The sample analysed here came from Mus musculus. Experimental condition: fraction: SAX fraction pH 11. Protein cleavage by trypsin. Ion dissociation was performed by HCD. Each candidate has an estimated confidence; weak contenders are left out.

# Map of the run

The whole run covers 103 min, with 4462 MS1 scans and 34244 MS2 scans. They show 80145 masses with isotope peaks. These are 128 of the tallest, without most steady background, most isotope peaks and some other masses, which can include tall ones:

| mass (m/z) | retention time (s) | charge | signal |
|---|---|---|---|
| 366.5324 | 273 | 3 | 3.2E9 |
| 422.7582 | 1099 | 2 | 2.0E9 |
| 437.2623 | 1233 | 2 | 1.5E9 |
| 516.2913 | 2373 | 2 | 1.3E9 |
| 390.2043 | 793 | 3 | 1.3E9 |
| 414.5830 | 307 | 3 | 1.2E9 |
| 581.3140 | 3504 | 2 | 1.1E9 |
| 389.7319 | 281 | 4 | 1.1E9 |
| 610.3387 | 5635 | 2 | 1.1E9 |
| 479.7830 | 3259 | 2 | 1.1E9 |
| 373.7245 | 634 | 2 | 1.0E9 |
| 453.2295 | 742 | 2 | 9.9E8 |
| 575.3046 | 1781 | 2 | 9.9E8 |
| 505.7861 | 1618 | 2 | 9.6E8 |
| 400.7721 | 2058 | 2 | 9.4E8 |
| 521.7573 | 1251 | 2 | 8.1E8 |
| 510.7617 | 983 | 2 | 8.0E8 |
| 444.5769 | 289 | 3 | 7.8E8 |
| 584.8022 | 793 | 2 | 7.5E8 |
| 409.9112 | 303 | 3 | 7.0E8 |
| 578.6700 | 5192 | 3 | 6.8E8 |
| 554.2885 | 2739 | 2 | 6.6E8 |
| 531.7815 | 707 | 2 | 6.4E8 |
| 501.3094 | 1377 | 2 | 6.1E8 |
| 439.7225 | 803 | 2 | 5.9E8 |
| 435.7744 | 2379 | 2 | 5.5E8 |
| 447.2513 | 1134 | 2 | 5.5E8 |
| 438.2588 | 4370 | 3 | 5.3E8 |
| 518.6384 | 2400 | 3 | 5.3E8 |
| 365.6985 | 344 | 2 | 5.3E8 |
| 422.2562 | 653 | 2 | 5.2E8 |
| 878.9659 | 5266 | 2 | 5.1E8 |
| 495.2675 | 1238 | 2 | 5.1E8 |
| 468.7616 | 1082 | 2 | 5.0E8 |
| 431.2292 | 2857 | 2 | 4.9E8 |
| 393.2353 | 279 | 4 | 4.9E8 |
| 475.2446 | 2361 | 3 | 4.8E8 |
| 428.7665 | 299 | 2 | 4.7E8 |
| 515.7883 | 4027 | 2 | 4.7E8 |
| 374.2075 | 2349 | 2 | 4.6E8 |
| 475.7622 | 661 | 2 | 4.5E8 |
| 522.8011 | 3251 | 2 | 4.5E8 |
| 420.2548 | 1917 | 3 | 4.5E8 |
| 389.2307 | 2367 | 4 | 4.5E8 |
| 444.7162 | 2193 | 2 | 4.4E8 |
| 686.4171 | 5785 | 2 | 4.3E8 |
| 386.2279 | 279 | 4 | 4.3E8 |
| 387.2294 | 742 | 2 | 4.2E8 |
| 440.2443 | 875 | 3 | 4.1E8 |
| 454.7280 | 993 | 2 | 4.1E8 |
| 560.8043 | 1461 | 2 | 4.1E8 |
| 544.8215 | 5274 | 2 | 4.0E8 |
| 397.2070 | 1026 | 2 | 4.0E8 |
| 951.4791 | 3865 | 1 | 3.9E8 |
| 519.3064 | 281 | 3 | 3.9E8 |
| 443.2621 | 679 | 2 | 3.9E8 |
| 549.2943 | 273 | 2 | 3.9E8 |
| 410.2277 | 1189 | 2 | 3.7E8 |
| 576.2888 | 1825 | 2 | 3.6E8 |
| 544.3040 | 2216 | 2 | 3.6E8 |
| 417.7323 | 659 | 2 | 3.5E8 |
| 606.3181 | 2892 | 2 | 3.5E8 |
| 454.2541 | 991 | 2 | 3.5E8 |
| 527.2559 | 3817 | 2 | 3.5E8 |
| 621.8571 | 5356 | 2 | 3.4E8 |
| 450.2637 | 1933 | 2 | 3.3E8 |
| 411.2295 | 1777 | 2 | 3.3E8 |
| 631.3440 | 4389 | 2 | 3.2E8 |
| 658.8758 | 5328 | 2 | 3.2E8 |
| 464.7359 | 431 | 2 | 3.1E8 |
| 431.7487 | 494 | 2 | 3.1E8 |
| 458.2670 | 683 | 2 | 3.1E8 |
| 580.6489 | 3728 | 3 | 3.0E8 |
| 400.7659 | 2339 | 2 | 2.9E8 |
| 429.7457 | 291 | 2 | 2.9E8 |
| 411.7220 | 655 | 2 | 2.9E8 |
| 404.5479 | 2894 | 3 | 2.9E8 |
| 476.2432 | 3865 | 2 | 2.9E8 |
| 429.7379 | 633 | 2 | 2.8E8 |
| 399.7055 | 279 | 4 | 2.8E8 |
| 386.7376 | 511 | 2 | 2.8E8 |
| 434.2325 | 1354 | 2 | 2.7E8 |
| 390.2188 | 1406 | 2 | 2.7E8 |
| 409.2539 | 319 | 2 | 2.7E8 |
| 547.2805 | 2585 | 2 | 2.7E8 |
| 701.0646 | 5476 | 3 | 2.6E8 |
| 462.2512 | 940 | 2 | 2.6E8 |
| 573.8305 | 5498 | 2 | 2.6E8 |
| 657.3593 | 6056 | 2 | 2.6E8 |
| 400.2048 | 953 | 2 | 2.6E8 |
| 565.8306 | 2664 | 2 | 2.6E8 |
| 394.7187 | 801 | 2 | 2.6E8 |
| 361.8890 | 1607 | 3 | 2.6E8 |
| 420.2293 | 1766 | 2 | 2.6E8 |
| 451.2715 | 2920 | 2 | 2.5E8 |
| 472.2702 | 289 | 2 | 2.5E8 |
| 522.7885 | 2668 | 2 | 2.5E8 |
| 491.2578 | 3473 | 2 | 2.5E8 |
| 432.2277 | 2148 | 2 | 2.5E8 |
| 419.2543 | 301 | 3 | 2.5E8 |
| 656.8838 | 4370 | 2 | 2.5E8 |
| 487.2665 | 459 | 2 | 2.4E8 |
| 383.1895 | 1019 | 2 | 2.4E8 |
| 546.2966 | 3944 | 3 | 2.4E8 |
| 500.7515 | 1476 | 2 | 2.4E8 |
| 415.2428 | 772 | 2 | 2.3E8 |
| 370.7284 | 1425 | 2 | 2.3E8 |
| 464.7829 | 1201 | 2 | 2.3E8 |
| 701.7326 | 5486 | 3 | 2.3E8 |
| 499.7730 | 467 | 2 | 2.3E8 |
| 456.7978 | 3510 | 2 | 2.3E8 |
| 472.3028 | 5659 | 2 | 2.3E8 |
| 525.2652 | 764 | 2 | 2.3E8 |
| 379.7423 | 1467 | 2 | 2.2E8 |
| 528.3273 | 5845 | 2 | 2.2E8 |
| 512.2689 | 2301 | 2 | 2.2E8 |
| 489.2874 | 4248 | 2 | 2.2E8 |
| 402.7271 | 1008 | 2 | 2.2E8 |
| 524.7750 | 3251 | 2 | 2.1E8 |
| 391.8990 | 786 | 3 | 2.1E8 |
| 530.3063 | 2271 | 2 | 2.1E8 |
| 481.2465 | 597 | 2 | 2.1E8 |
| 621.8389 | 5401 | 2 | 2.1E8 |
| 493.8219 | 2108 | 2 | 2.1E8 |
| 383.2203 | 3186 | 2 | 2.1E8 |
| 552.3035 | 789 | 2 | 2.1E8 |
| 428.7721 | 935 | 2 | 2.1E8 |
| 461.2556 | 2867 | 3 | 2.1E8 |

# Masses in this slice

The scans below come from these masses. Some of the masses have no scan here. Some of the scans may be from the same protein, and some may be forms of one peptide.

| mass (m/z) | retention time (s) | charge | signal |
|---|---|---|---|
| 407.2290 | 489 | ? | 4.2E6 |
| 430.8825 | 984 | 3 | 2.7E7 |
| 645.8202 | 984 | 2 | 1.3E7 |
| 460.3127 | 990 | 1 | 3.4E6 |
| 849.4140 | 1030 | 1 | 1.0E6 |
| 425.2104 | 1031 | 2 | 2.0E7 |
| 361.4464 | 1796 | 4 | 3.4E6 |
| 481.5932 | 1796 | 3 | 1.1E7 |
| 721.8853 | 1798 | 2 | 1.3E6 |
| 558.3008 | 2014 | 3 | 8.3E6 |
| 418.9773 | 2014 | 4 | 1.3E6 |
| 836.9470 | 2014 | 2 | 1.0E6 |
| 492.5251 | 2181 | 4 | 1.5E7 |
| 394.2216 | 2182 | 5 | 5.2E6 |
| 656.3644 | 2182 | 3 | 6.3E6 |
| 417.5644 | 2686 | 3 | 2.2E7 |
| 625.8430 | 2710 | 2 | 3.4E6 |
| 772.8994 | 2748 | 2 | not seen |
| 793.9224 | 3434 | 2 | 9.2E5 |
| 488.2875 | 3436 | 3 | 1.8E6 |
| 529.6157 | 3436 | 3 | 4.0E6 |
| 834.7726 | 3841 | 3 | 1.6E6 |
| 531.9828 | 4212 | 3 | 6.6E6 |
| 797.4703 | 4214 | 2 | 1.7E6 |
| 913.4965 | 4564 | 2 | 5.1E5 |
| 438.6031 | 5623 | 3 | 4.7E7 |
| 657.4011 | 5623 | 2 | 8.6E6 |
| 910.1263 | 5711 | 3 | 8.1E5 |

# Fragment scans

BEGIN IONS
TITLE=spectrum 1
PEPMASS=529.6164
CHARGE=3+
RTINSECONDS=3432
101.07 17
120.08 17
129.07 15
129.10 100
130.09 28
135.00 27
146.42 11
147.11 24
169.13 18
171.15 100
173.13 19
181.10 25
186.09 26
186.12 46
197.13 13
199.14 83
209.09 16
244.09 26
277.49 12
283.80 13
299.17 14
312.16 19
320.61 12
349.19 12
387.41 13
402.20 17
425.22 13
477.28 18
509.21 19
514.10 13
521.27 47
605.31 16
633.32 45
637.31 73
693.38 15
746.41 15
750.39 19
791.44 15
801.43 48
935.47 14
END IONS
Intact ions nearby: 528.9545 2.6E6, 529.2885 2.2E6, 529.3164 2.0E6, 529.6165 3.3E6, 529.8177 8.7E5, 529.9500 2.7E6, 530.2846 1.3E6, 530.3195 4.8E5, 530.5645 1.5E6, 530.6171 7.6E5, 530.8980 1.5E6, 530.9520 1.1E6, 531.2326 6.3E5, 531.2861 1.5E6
Sequences that fit:
* QPIAEIGQIC(cam)SSRK: 90%
Protein: Cysteine desulfurase (Nfs1, Q9Z1J3)
Fragment matches:
y1 +K 147.11
y4 +SSR 477.28
y5 +C(cam) 637.31
y6 +I 750.39
y8 +GQ 935.47
y1-H2O 129.10
y1-NH3 130.09
b2-NH3 209.09
b5-H2O 521.27
a1 101.07
internal-IGQ 299.17

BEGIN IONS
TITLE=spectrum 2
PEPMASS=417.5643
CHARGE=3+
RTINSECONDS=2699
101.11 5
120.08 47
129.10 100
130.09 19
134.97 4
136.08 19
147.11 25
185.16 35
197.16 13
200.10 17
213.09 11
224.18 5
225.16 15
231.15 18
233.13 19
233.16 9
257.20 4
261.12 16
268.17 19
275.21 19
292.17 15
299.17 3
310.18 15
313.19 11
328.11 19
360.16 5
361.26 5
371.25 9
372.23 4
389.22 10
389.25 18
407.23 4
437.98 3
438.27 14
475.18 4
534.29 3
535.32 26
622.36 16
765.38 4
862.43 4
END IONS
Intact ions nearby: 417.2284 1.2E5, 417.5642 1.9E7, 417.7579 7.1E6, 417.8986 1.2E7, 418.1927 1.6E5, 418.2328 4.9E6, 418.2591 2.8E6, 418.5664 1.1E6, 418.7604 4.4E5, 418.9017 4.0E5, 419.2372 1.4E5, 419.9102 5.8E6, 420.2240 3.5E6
Sequences that fit:
* KLFPDDPYKK: 99%
Protein: Glutathione S-transferase omega-1 (Gsto1, O09131)
Fragment matches:
y1 +K 147.11
y2 +K 275.21
y3 +Y 438.27
y4 +P 535.32
y4^2+ 268.17
y6 +DD 765.38
y7 +P 862.43
b3 +KLF 389.25
y1-H2O 129.10
y1-NH3 130.09
y2-H2O 257.20
b2-H2O 224.18
b2-NH3 225.16
b3-H2O 371.25
b3-NH3 372.23
b5-H2O^2+ 292.17
a1 101.11
a3 361.26
internal-PD 213.09
internal-PY-CO 233.13
internal-PY 261.12
internal-PDD 328.11
internal-FPD 360.16
internal-PYK 389.22
internal-FPDD 475.18
imm F 120.08
imm Y 136.08

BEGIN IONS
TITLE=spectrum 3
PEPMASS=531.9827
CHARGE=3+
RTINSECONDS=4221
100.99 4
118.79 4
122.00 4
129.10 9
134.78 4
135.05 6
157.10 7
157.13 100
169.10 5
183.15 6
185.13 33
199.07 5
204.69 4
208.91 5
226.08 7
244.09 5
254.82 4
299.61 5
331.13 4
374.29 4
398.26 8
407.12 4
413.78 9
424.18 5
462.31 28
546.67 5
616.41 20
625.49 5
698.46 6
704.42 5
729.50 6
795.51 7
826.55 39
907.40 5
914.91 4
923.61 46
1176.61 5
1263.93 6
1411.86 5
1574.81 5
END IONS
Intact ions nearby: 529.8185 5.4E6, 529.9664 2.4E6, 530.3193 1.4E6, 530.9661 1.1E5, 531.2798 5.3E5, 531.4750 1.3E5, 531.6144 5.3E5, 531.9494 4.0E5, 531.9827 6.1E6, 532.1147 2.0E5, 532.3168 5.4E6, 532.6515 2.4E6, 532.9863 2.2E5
Sequences that fit:
* ALVGSENPPLTVIRK: 90%
Protein: Ras GTPase-activating-like protein IQGAP2 (Iqgap2, Q3UQ44)
Fragment matches:
y5 616.41
y6 +L 729.50
y7 +P 826.55
y7^2+ 413.78
y8 +P 923.61
y8^2+ 462.31
b2 +AL 185.13
y1-H2O 129.10
a2 157.13
internal-VG 157.10
internal-EN-H2O 226.08
internal-EN 244.09
internal-SEN 331.13

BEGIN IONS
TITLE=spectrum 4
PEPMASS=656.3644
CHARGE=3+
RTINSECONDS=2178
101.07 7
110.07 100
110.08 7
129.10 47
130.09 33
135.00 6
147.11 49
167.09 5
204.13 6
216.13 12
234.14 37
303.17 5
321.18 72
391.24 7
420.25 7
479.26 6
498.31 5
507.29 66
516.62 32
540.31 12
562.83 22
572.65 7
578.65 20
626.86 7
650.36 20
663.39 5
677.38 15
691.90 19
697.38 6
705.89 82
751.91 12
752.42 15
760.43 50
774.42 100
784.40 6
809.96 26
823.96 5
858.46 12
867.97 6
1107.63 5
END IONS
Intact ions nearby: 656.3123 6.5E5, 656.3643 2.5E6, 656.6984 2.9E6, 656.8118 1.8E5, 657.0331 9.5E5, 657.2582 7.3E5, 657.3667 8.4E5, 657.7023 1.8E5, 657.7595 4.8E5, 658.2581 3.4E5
Sequences that fit:
* IQRNLRTLEQTGHVSSK: 99%
Protein: Ras GTPase-activating-like protein IQGAP2 (Iqgap2, Q3UQ44)
Fragment matches:
y1 +K 147.11
y2 +S 234.14
y3 +S 321.18
y4 +V 420.25
b6^2+ 391.24
b8^2+ +TL 498.31
b9^2+ +E 562.83
b10^2+ +Q 626.86
b11^2+ +T 677.38
b12^2+ +G 705.89
b13^2+ +H 774.42
b14^2+ +V 823.96
y1-H2O 129.10
y1-NH3 130.09
y2-H2O 216.13
y3-H2O 303.17
b9-NH3 1107.63
b12-NH3^2+ 697.38
b15-H2O^2+ 858.46
precursor-H2O^3+ 650.36
imm Q 101.07
imm H 110.07

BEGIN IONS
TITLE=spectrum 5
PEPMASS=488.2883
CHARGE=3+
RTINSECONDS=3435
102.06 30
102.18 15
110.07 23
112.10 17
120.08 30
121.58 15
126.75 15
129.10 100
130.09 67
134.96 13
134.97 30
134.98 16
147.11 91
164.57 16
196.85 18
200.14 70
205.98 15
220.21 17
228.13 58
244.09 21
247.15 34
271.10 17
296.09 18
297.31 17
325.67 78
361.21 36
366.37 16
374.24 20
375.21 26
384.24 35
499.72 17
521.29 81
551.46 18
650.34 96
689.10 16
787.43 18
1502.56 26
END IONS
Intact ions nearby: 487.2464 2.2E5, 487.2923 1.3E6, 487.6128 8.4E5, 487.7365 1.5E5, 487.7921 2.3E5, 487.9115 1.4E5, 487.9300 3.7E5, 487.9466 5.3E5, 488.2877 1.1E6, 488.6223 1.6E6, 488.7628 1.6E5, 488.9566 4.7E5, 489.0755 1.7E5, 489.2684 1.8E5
Sequences that fit:
* (cam)-GIRHEVININLK: 70%
Protein: Glutathione S-transferase omega-1 (Gsto1, O09131) (or a close relative), if the peptide is right
Fragment matches:
y1 +K 147.11
y3 +NL 374.24
b2 +(cam)-GI 228.13
b3 +R 384.24
b4 +H 521.29
b5 +E 650.34
b5^2+ 325.67
b6^2+ +V 375.21
y1-H2O 129.10
y1-NH3 130.09
a2 200.14
imm E 102.06
imm H 110.07

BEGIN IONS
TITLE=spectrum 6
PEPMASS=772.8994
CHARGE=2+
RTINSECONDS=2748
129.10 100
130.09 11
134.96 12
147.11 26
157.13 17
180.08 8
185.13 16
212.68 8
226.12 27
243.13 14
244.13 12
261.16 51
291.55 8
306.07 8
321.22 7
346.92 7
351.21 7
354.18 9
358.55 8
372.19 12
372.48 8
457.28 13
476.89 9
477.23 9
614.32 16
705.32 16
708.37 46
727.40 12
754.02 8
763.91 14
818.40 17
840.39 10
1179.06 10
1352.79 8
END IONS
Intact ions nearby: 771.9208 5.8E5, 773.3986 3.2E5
Sequences that fit:
* KGGEIEILNNTDNK: 99%
Protein: Ras GTPase-activating-like protein IQGAP2 (Iqgap2, Q3UQ44)
Fragment matches:
y1 +K 147.11
y2 +N 261.16
y4 +TD 477.23
y6 +NN 705.32
y7 +L 818.40
b4 372.19
b6 +IE 614.32
b7 +I 727.40
y1-H2O 129.10
y1-NH3 130.09
y2-NH3 244.13
b3-NH3 226.12
b4-H2O 354.18
internal-EI 243.13

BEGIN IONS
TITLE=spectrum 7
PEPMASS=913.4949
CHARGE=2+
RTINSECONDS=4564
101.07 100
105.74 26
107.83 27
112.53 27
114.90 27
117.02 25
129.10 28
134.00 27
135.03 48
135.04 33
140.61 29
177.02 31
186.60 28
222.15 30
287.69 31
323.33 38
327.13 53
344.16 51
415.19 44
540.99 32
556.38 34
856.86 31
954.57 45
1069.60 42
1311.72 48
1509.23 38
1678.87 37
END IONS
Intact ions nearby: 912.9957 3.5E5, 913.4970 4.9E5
Sequences that fit:
* QSQAVIEDARLPLEQK with an M+1 precursor: 90%
Protein: Ras GTPase-activating-like protein IQGAP2 (Iqgap2, Q3UQ44)
Fragment matches:
y8 954.57
y9 +D 1069.60
y11 +IE 1311.72
b3 +QSQ 344.16
b4 +A 415.19
b15 1678.87
y1-H2O 129.10
b3-NH3 327.13
a1 101.07

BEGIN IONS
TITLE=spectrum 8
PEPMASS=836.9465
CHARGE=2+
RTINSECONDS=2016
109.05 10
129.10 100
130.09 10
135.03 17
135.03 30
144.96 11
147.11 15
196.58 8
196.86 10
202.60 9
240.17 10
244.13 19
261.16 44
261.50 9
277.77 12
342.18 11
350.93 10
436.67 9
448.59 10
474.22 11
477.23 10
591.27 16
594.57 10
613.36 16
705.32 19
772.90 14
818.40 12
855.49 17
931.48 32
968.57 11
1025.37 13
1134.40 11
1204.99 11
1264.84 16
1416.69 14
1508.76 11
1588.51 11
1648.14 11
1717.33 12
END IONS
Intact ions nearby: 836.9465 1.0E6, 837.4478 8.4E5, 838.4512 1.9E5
Compared with scan 6, the neutral mass is about 128.09 Da heavier. Shared peaks include that scan's y1, y2, y4, y6 and y7. Moved by the same mass: that scan's b7 to 855.49 (b8 here).
Sequences that fit:
* KKGGEIEILNNTDNK: 99%
Protein: Ras GTPase-activating-like protein IQGAP2 (Iqgap2, Q3UQ44)
Fragment matches:
y1 +K 147.11
y2 +N 261.16
y4 +TD 477.23
y5 +N 591.27
y6 +N 705.32
y7 +L 818.40
y8 +I 931.48
y13 1416.69
y14^2+ +K 772.90
b6 613.36
b8 +EI 855.49
b9 +L 968.57
y1-H2O 129.10
y1-NH3 130.09
y2-NH3 244.13
b2-NH3 240.17
b14-H2O 1508.76
internal-LNN 342.18

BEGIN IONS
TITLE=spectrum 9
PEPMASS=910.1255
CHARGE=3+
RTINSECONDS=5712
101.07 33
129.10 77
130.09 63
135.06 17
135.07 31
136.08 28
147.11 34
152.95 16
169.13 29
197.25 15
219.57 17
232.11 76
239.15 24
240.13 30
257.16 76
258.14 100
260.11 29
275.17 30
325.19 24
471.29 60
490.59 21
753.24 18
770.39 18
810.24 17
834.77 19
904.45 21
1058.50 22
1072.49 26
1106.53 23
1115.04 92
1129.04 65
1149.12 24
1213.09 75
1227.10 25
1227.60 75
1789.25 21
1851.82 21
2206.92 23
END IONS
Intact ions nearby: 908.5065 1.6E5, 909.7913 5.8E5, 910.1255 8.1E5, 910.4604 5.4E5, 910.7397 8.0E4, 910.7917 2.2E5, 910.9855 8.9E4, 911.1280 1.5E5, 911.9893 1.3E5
Sequences that fit:
* C(cam)VLDSC(cam)RSLEAEGFRVTYLPVQK with an M+1 precursor: 60%
Protein: Cysteine desulfurase (Nfs1, Q9Z1J3), if the peptide is right
Fragment matches:
y1 +K 147.11
y2 +Q 275.17
y4 +PV 471.29
b2 +C(cam)V 260.11
b18^2+ 1072.49
b19^2+ +L 1129.04
b21^2+ +PV 1227.10
y1-H2O 129.10
y1-NH3 130.09
y2-H2O 257.16
y2-NH3 258.14
a2 232.11
internal-PVQ 325.19
imm Q 101.07
imm Y 136.08
b21^2+ M+1 1227.60

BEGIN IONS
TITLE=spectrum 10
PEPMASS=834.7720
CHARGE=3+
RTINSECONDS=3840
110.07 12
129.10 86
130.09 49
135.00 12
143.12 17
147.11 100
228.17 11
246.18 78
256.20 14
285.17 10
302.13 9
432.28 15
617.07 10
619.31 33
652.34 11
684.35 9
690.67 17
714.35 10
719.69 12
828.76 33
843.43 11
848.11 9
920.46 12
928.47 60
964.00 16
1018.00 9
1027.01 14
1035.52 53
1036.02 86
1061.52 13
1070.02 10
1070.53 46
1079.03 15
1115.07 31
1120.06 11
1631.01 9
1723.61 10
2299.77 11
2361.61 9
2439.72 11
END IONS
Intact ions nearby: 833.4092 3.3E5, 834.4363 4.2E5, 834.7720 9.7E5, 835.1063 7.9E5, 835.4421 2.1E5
Sequences that fit:
* QRQEYLHRQQVFAGNVDSVVK with an M+1 precursor: 90%
Protein: Ras GTPase-activating-like protein IQGAP2 (Iqgap2, Q3UQ44)
Fragment matches:
y1 +K 147.11
y2 +V 246.18
y4 +SV 432.28
b2 +QR 285.17
b10^2+ 684.35
b15^2+ 928.47
b17^2+ +VD 1035.52
b18^2+ +S 1079.03
y1-H2O 129.10
y1-NH3 130.09
y2-H2O 228.17
b17-NH3^2+ 1027.01
b18-H2O^2+ 1070.02
b18-NH3^2+ 1070.53
b19-NH3^2+ 1120.06
precursor-NH3^3+ 828.76
internal-VDS 302.13
imm H 110.07
b17^2+ M+1 1036.02

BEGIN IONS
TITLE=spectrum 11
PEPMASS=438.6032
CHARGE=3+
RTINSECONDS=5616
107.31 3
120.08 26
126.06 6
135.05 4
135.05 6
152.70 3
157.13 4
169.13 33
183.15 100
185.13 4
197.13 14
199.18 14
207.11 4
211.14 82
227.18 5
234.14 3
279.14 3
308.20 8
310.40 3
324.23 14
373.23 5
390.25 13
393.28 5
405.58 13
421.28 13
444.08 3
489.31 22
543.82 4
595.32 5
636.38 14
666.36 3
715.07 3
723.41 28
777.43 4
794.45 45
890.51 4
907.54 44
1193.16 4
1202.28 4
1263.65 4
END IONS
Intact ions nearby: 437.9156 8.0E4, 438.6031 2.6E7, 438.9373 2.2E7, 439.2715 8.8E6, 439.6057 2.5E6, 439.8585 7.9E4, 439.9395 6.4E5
Sequences that fit:
* VPPLIASFVRSK: 99%
Protein: Glutathione S-transferase omega-1 (Gsto1, O09131)
Fragment matches:
y2 +SK 234.14
y3 +R 390.25
y4 +V 489.31
y5 +F 636.38
y6 +S 723.41
y7 +A 794.45
y8 +I 907.54
y10^3+ +PL 373.23
y11^3+ +P 405.58
b2 +VP 197.13
y7-NH3 777.43
y8-NH3 890.51
a2 169.13
internal-IA-CO 157.13
internal-PL-CO 183.15
internal-IA 185.13
internal-LI-CO 199.18
internal-PL 211.14
internal-LI 227.18
internal-PPL 308.20
internal-PLI 324.23
internal-PPLI 421.28
imm F 120.08

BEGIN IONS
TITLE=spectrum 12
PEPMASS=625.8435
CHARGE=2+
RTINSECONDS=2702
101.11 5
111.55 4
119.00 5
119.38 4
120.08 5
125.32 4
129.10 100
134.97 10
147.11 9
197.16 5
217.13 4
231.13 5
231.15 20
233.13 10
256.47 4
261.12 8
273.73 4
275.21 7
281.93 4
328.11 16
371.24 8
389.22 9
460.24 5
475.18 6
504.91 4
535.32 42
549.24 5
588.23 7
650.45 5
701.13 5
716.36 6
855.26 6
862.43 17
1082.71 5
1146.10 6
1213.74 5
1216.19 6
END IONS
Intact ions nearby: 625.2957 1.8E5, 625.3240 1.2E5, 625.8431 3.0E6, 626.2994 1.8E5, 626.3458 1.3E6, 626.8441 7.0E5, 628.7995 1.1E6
Same neutral mass as scan 2, in a different charge state and at about the same time. Shared peaks include that scan's y1, y2, y4 and y7.
Sequences that fit:
* KLFPDDPYKK: 90%
Protein: Glutathione S-transferase omega-1 (Gsto1, O09131)
Fragment matches:
y1 +K 147.11
y2 +K 275.21
y4 +PY 535.32
y7 +PDD 862.43
b6 716.36
y1-H2O 129.10
b3-H2O 371.24
a1 101.11
internal-PDD 328.11
internal-PYK 389.22
internal-FPDD 475.18
internal-PDDPY 588.23
imm F 120.08

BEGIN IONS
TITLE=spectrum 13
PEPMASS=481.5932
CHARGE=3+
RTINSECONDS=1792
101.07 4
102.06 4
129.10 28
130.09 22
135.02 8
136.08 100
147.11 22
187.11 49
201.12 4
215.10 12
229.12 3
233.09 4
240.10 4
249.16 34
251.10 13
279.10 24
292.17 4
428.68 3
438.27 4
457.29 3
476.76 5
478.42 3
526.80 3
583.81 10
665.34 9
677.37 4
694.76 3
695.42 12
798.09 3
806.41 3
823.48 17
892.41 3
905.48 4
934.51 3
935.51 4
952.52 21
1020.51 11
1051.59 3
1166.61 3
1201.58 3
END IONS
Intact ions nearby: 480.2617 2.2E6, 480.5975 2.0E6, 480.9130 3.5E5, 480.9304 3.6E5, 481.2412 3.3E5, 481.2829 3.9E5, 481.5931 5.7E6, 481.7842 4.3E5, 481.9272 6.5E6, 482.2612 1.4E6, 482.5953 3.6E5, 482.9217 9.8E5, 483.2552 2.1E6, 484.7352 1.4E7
Sequences that fit:
* IYDVEQTRYKK: 99%
Protein: Ras GTPase-activating-like protein IQGAP2 (Iqgap2, Q3UQ44)
Fragment matches:
y1 +K 147.11
y3 +YK 438.27
y5 +TR 695.42
y6 +Q 823.48
y7 +E 952.52
y7^2+ 476.76
y8 +V 1051.59
y9 +D 1166.61
y9^2+ 583.81
y10^2+ +Y 665.34
y1-H2O 129.10
y1-NH3 130.09
y7-H2O 934.51
a2 249.16
internal-DV-CO 187.11
internal-VE-CO 201.12
internal-DV 215.10
internal-VE 229.12
internal-YD-CO 251.10
internal-YD 279.10
internal-YK 292.17
imm Q 101.07
imm E 102.06
imm Y 136.08

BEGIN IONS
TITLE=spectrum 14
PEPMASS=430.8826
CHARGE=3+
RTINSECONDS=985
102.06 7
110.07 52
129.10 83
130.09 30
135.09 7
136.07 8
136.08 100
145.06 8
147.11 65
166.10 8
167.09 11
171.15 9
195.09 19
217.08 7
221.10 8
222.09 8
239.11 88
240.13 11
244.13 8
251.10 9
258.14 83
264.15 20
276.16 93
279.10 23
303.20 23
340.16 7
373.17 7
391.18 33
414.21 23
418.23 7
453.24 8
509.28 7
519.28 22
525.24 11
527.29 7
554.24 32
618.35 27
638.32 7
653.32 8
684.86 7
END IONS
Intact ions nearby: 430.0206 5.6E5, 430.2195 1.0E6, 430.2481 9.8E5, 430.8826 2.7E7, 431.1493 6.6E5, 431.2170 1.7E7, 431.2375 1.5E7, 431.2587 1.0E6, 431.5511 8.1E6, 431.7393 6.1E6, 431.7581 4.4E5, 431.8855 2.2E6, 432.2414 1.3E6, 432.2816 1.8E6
Sequences that fit:
* ITHTGQVYDEK: 99%
Protein: NADH dehydrogenase [ubiquinone] iron-sulfur protein 6, mitochondrial (Ndufs6, P52503)
Fragment matches:
y1 +K 147.11
y2 +E 276.16
y3 +D 391.18
y4 +Y 554.24
y5 +V 653.32
b4 453.24
b6 +GQ 638.32
y1-H2O 129.10
y1-NH3 130.09
y2-H2O 258.14
y3-H2O 373.17
internal-TH-H2O 221.10
internal-TH 239.11
internal-YD-CO 251.10
internal-YD 279.10
internal-THT 340.16
imm E 102.06
imm H 110.07
imm Y 136.08
Probable co-eluting peptide: SGVVTDGVK/2 at m/z 431.24, with b2 145.06, b3 244.13, y3 303.20, y4 418.23, y5 519.28, y6 618.35

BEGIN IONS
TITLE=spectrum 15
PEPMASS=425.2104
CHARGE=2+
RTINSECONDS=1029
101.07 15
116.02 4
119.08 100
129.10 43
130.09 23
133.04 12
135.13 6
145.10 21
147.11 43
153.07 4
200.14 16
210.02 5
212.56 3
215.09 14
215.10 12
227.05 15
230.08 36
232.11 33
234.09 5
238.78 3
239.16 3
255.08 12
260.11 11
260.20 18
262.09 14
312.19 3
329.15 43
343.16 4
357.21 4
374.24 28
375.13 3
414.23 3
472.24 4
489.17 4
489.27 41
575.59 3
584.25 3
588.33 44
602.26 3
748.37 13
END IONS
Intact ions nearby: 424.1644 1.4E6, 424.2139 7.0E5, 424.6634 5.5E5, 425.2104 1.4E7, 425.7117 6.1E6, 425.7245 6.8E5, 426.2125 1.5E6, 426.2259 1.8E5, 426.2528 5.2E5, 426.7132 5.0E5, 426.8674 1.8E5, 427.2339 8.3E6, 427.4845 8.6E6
Sequences that fit:
* TC(cam)VDNLK: 99%
Protein: Ras GTPase-activating-like protein IQGAP2 (Iqgap2, Q3UQ44)
Fragment matches:
y1 +K 147.11
y2 +L 260.20
y3 +N 374.24
y4 +D 489.27
y5 +V 588.33
y6 +C(cam) 748.37
b2 +TC(cam) 262.09
y1-H2O 129.10
y1-NH3 130.09
y3-NH3 357.21
y4-NH3 472.24
a2 234.09
internal-VDN 329.15
internal-DNL 343.16
internal-C(cam)VD 375.13
internal-C(cam)VDN 489.17
imm C(cam) 133.04

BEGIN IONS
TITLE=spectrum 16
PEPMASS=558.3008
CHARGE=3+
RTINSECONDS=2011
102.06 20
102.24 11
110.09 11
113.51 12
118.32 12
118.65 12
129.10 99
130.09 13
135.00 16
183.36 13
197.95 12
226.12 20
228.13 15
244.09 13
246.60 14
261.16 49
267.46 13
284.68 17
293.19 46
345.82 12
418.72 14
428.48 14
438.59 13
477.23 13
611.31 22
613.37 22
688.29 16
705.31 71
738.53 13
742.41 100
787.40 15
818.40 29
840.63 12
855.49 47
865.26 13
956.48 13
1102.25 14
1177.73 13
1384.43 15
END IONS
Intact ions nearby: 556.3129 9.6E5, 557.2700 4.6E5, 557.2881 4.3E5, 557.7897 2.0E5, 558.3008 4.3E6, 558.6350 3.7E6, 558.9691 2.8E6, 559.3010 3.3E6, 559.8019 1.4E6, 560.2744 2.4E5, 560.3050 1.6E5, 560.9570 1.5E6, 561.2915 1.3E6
Same neutral mass as scan 8, in a different charge state and at about the same time. Recurring here: scan 8's b6, b8, y2, y4, y6 and y7.
Sequences that fit:
* KKGGEIEILNNTDNK: 99%
Protein: Ras GTPase-activating-like protein IQGAP2 (Iqgap2, Q3UQ44)
Fragment matches:
y2 +NK 261.16
y4 +TD 477.23
y6 +NN 705.31
y7 +L 818.40
b2^2+ +KK 129.10
b6 613.37
b7 +E 742.41
b8 +I 855.49
y1-NH3 130.09
y6-NH3 688.29
internal-LN 228.13
internal-GGE 244.09
imm E 102.06

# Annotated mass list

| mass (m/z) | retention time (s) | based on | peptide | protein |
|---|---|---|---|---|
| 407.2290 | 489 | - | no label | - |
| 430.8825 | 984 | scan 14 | ITHTGQVYDEK | Ndufs6 |
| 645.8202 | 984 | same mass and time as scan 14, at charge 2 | ITHTGQVYDEK | Ndufs6 |
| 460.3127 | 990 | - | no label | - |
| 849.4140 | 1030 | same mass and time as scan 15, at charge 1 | TC(cam)VDNLK | Iqgap2 |
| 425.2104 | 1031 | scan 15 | TC(cam)VDNLK | Iqgap2 |
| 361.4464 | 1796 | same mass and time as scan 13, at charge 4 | IYDVEQTRYKK | Iqgap2 |
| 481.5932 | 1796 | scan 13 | IYDVEQTRYKK | Iqgap2 |
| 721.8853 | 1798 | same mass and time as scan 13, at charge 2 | IYDVEQTRYKK | Iqgap2 |
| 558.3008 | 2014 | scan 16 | KKGGEIEILNNTDNK | Iqgap2 |
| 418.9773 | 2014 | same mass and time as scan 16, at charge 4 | KKGGEIEILNNTDNK | Iqgap2 |
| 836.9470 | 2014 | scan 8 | KKGGEIEILNNTDNK | Iqgap2 |
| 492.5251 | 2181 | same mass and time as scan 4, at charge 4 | IQRNLRTLEQTGHVSSK | Iqgap2 |
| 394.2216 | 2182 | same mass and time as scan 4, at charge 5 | IQRNLRTLEQTGHVSSK | Iqgap2 |
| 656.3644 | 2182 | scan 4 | IQRNLRTLEQTGHVSSK | Iqgap2 |
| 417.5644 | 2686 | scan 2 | KLFPDDPYKK | Gsto1 |
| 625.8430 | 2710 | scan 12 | KLFPDDPYKK | Gsto1 |
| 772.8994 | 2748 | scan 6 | KGGEIEILNNTDNK | Iqgap2 |
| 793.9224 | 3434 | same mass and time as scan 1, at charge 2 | QPIAEIGQIC(cam)SSRK | Nfs1 |
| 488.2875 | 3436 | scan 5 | (cam)-GIRHEVININLK (uncertain) | Gsto1 (or a close relative), if the peptide is right |
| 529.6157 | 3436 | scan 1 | QPIAEIGQIC(cam)SSRK | Nfs1 |
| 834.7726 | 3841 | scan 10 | QRQEYLHRQQVFAGNVDSVVK with an M+1 precursor | Iqgap2 |
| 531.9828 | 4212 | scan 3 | ALVGSENPPLTVIRK | Iqgap2 |
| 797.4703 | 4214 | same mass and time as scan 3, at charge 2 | ALVGSENPPLTVIRK | Iqgap2 |
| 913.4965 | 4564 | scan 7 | QSQAVIEDARLPLEQK with an M+1 precursor | Iqgap2 |
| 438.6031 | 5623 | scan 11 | VPPLIASFVRSK | Gsto1 |
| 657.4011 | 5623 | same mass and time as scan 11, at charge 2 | VPPLIASFVRSK | Gsto1 |
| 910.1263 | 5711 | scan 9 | C(cam)VLDSC(cam)RSLEAEGFRVTYLPVQK with an M+1 precursor (uncertain) | Nfs1, if the peptide is right |

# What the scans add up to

- Scans 2, 11 and 12: 2 peptides of Glutathione S-transferase omega-1 (Gsto1, O09131). These scans cover residues 101-110 and 123-134 of its 240 residues. Scan 5 may belong here too.
- Scans 3, 4, 6, 7, 8, 10, 13, 15 and 16: 8 peptides of Ras GTPase-activating-like protein IQGAP2 (Iqgap2, Q3UQ44). These scans cover residues 92-102, 706-726, 772-786, 855-869, 1355-1370, 1374-1390 and 1448-1454 of its 1575 residues.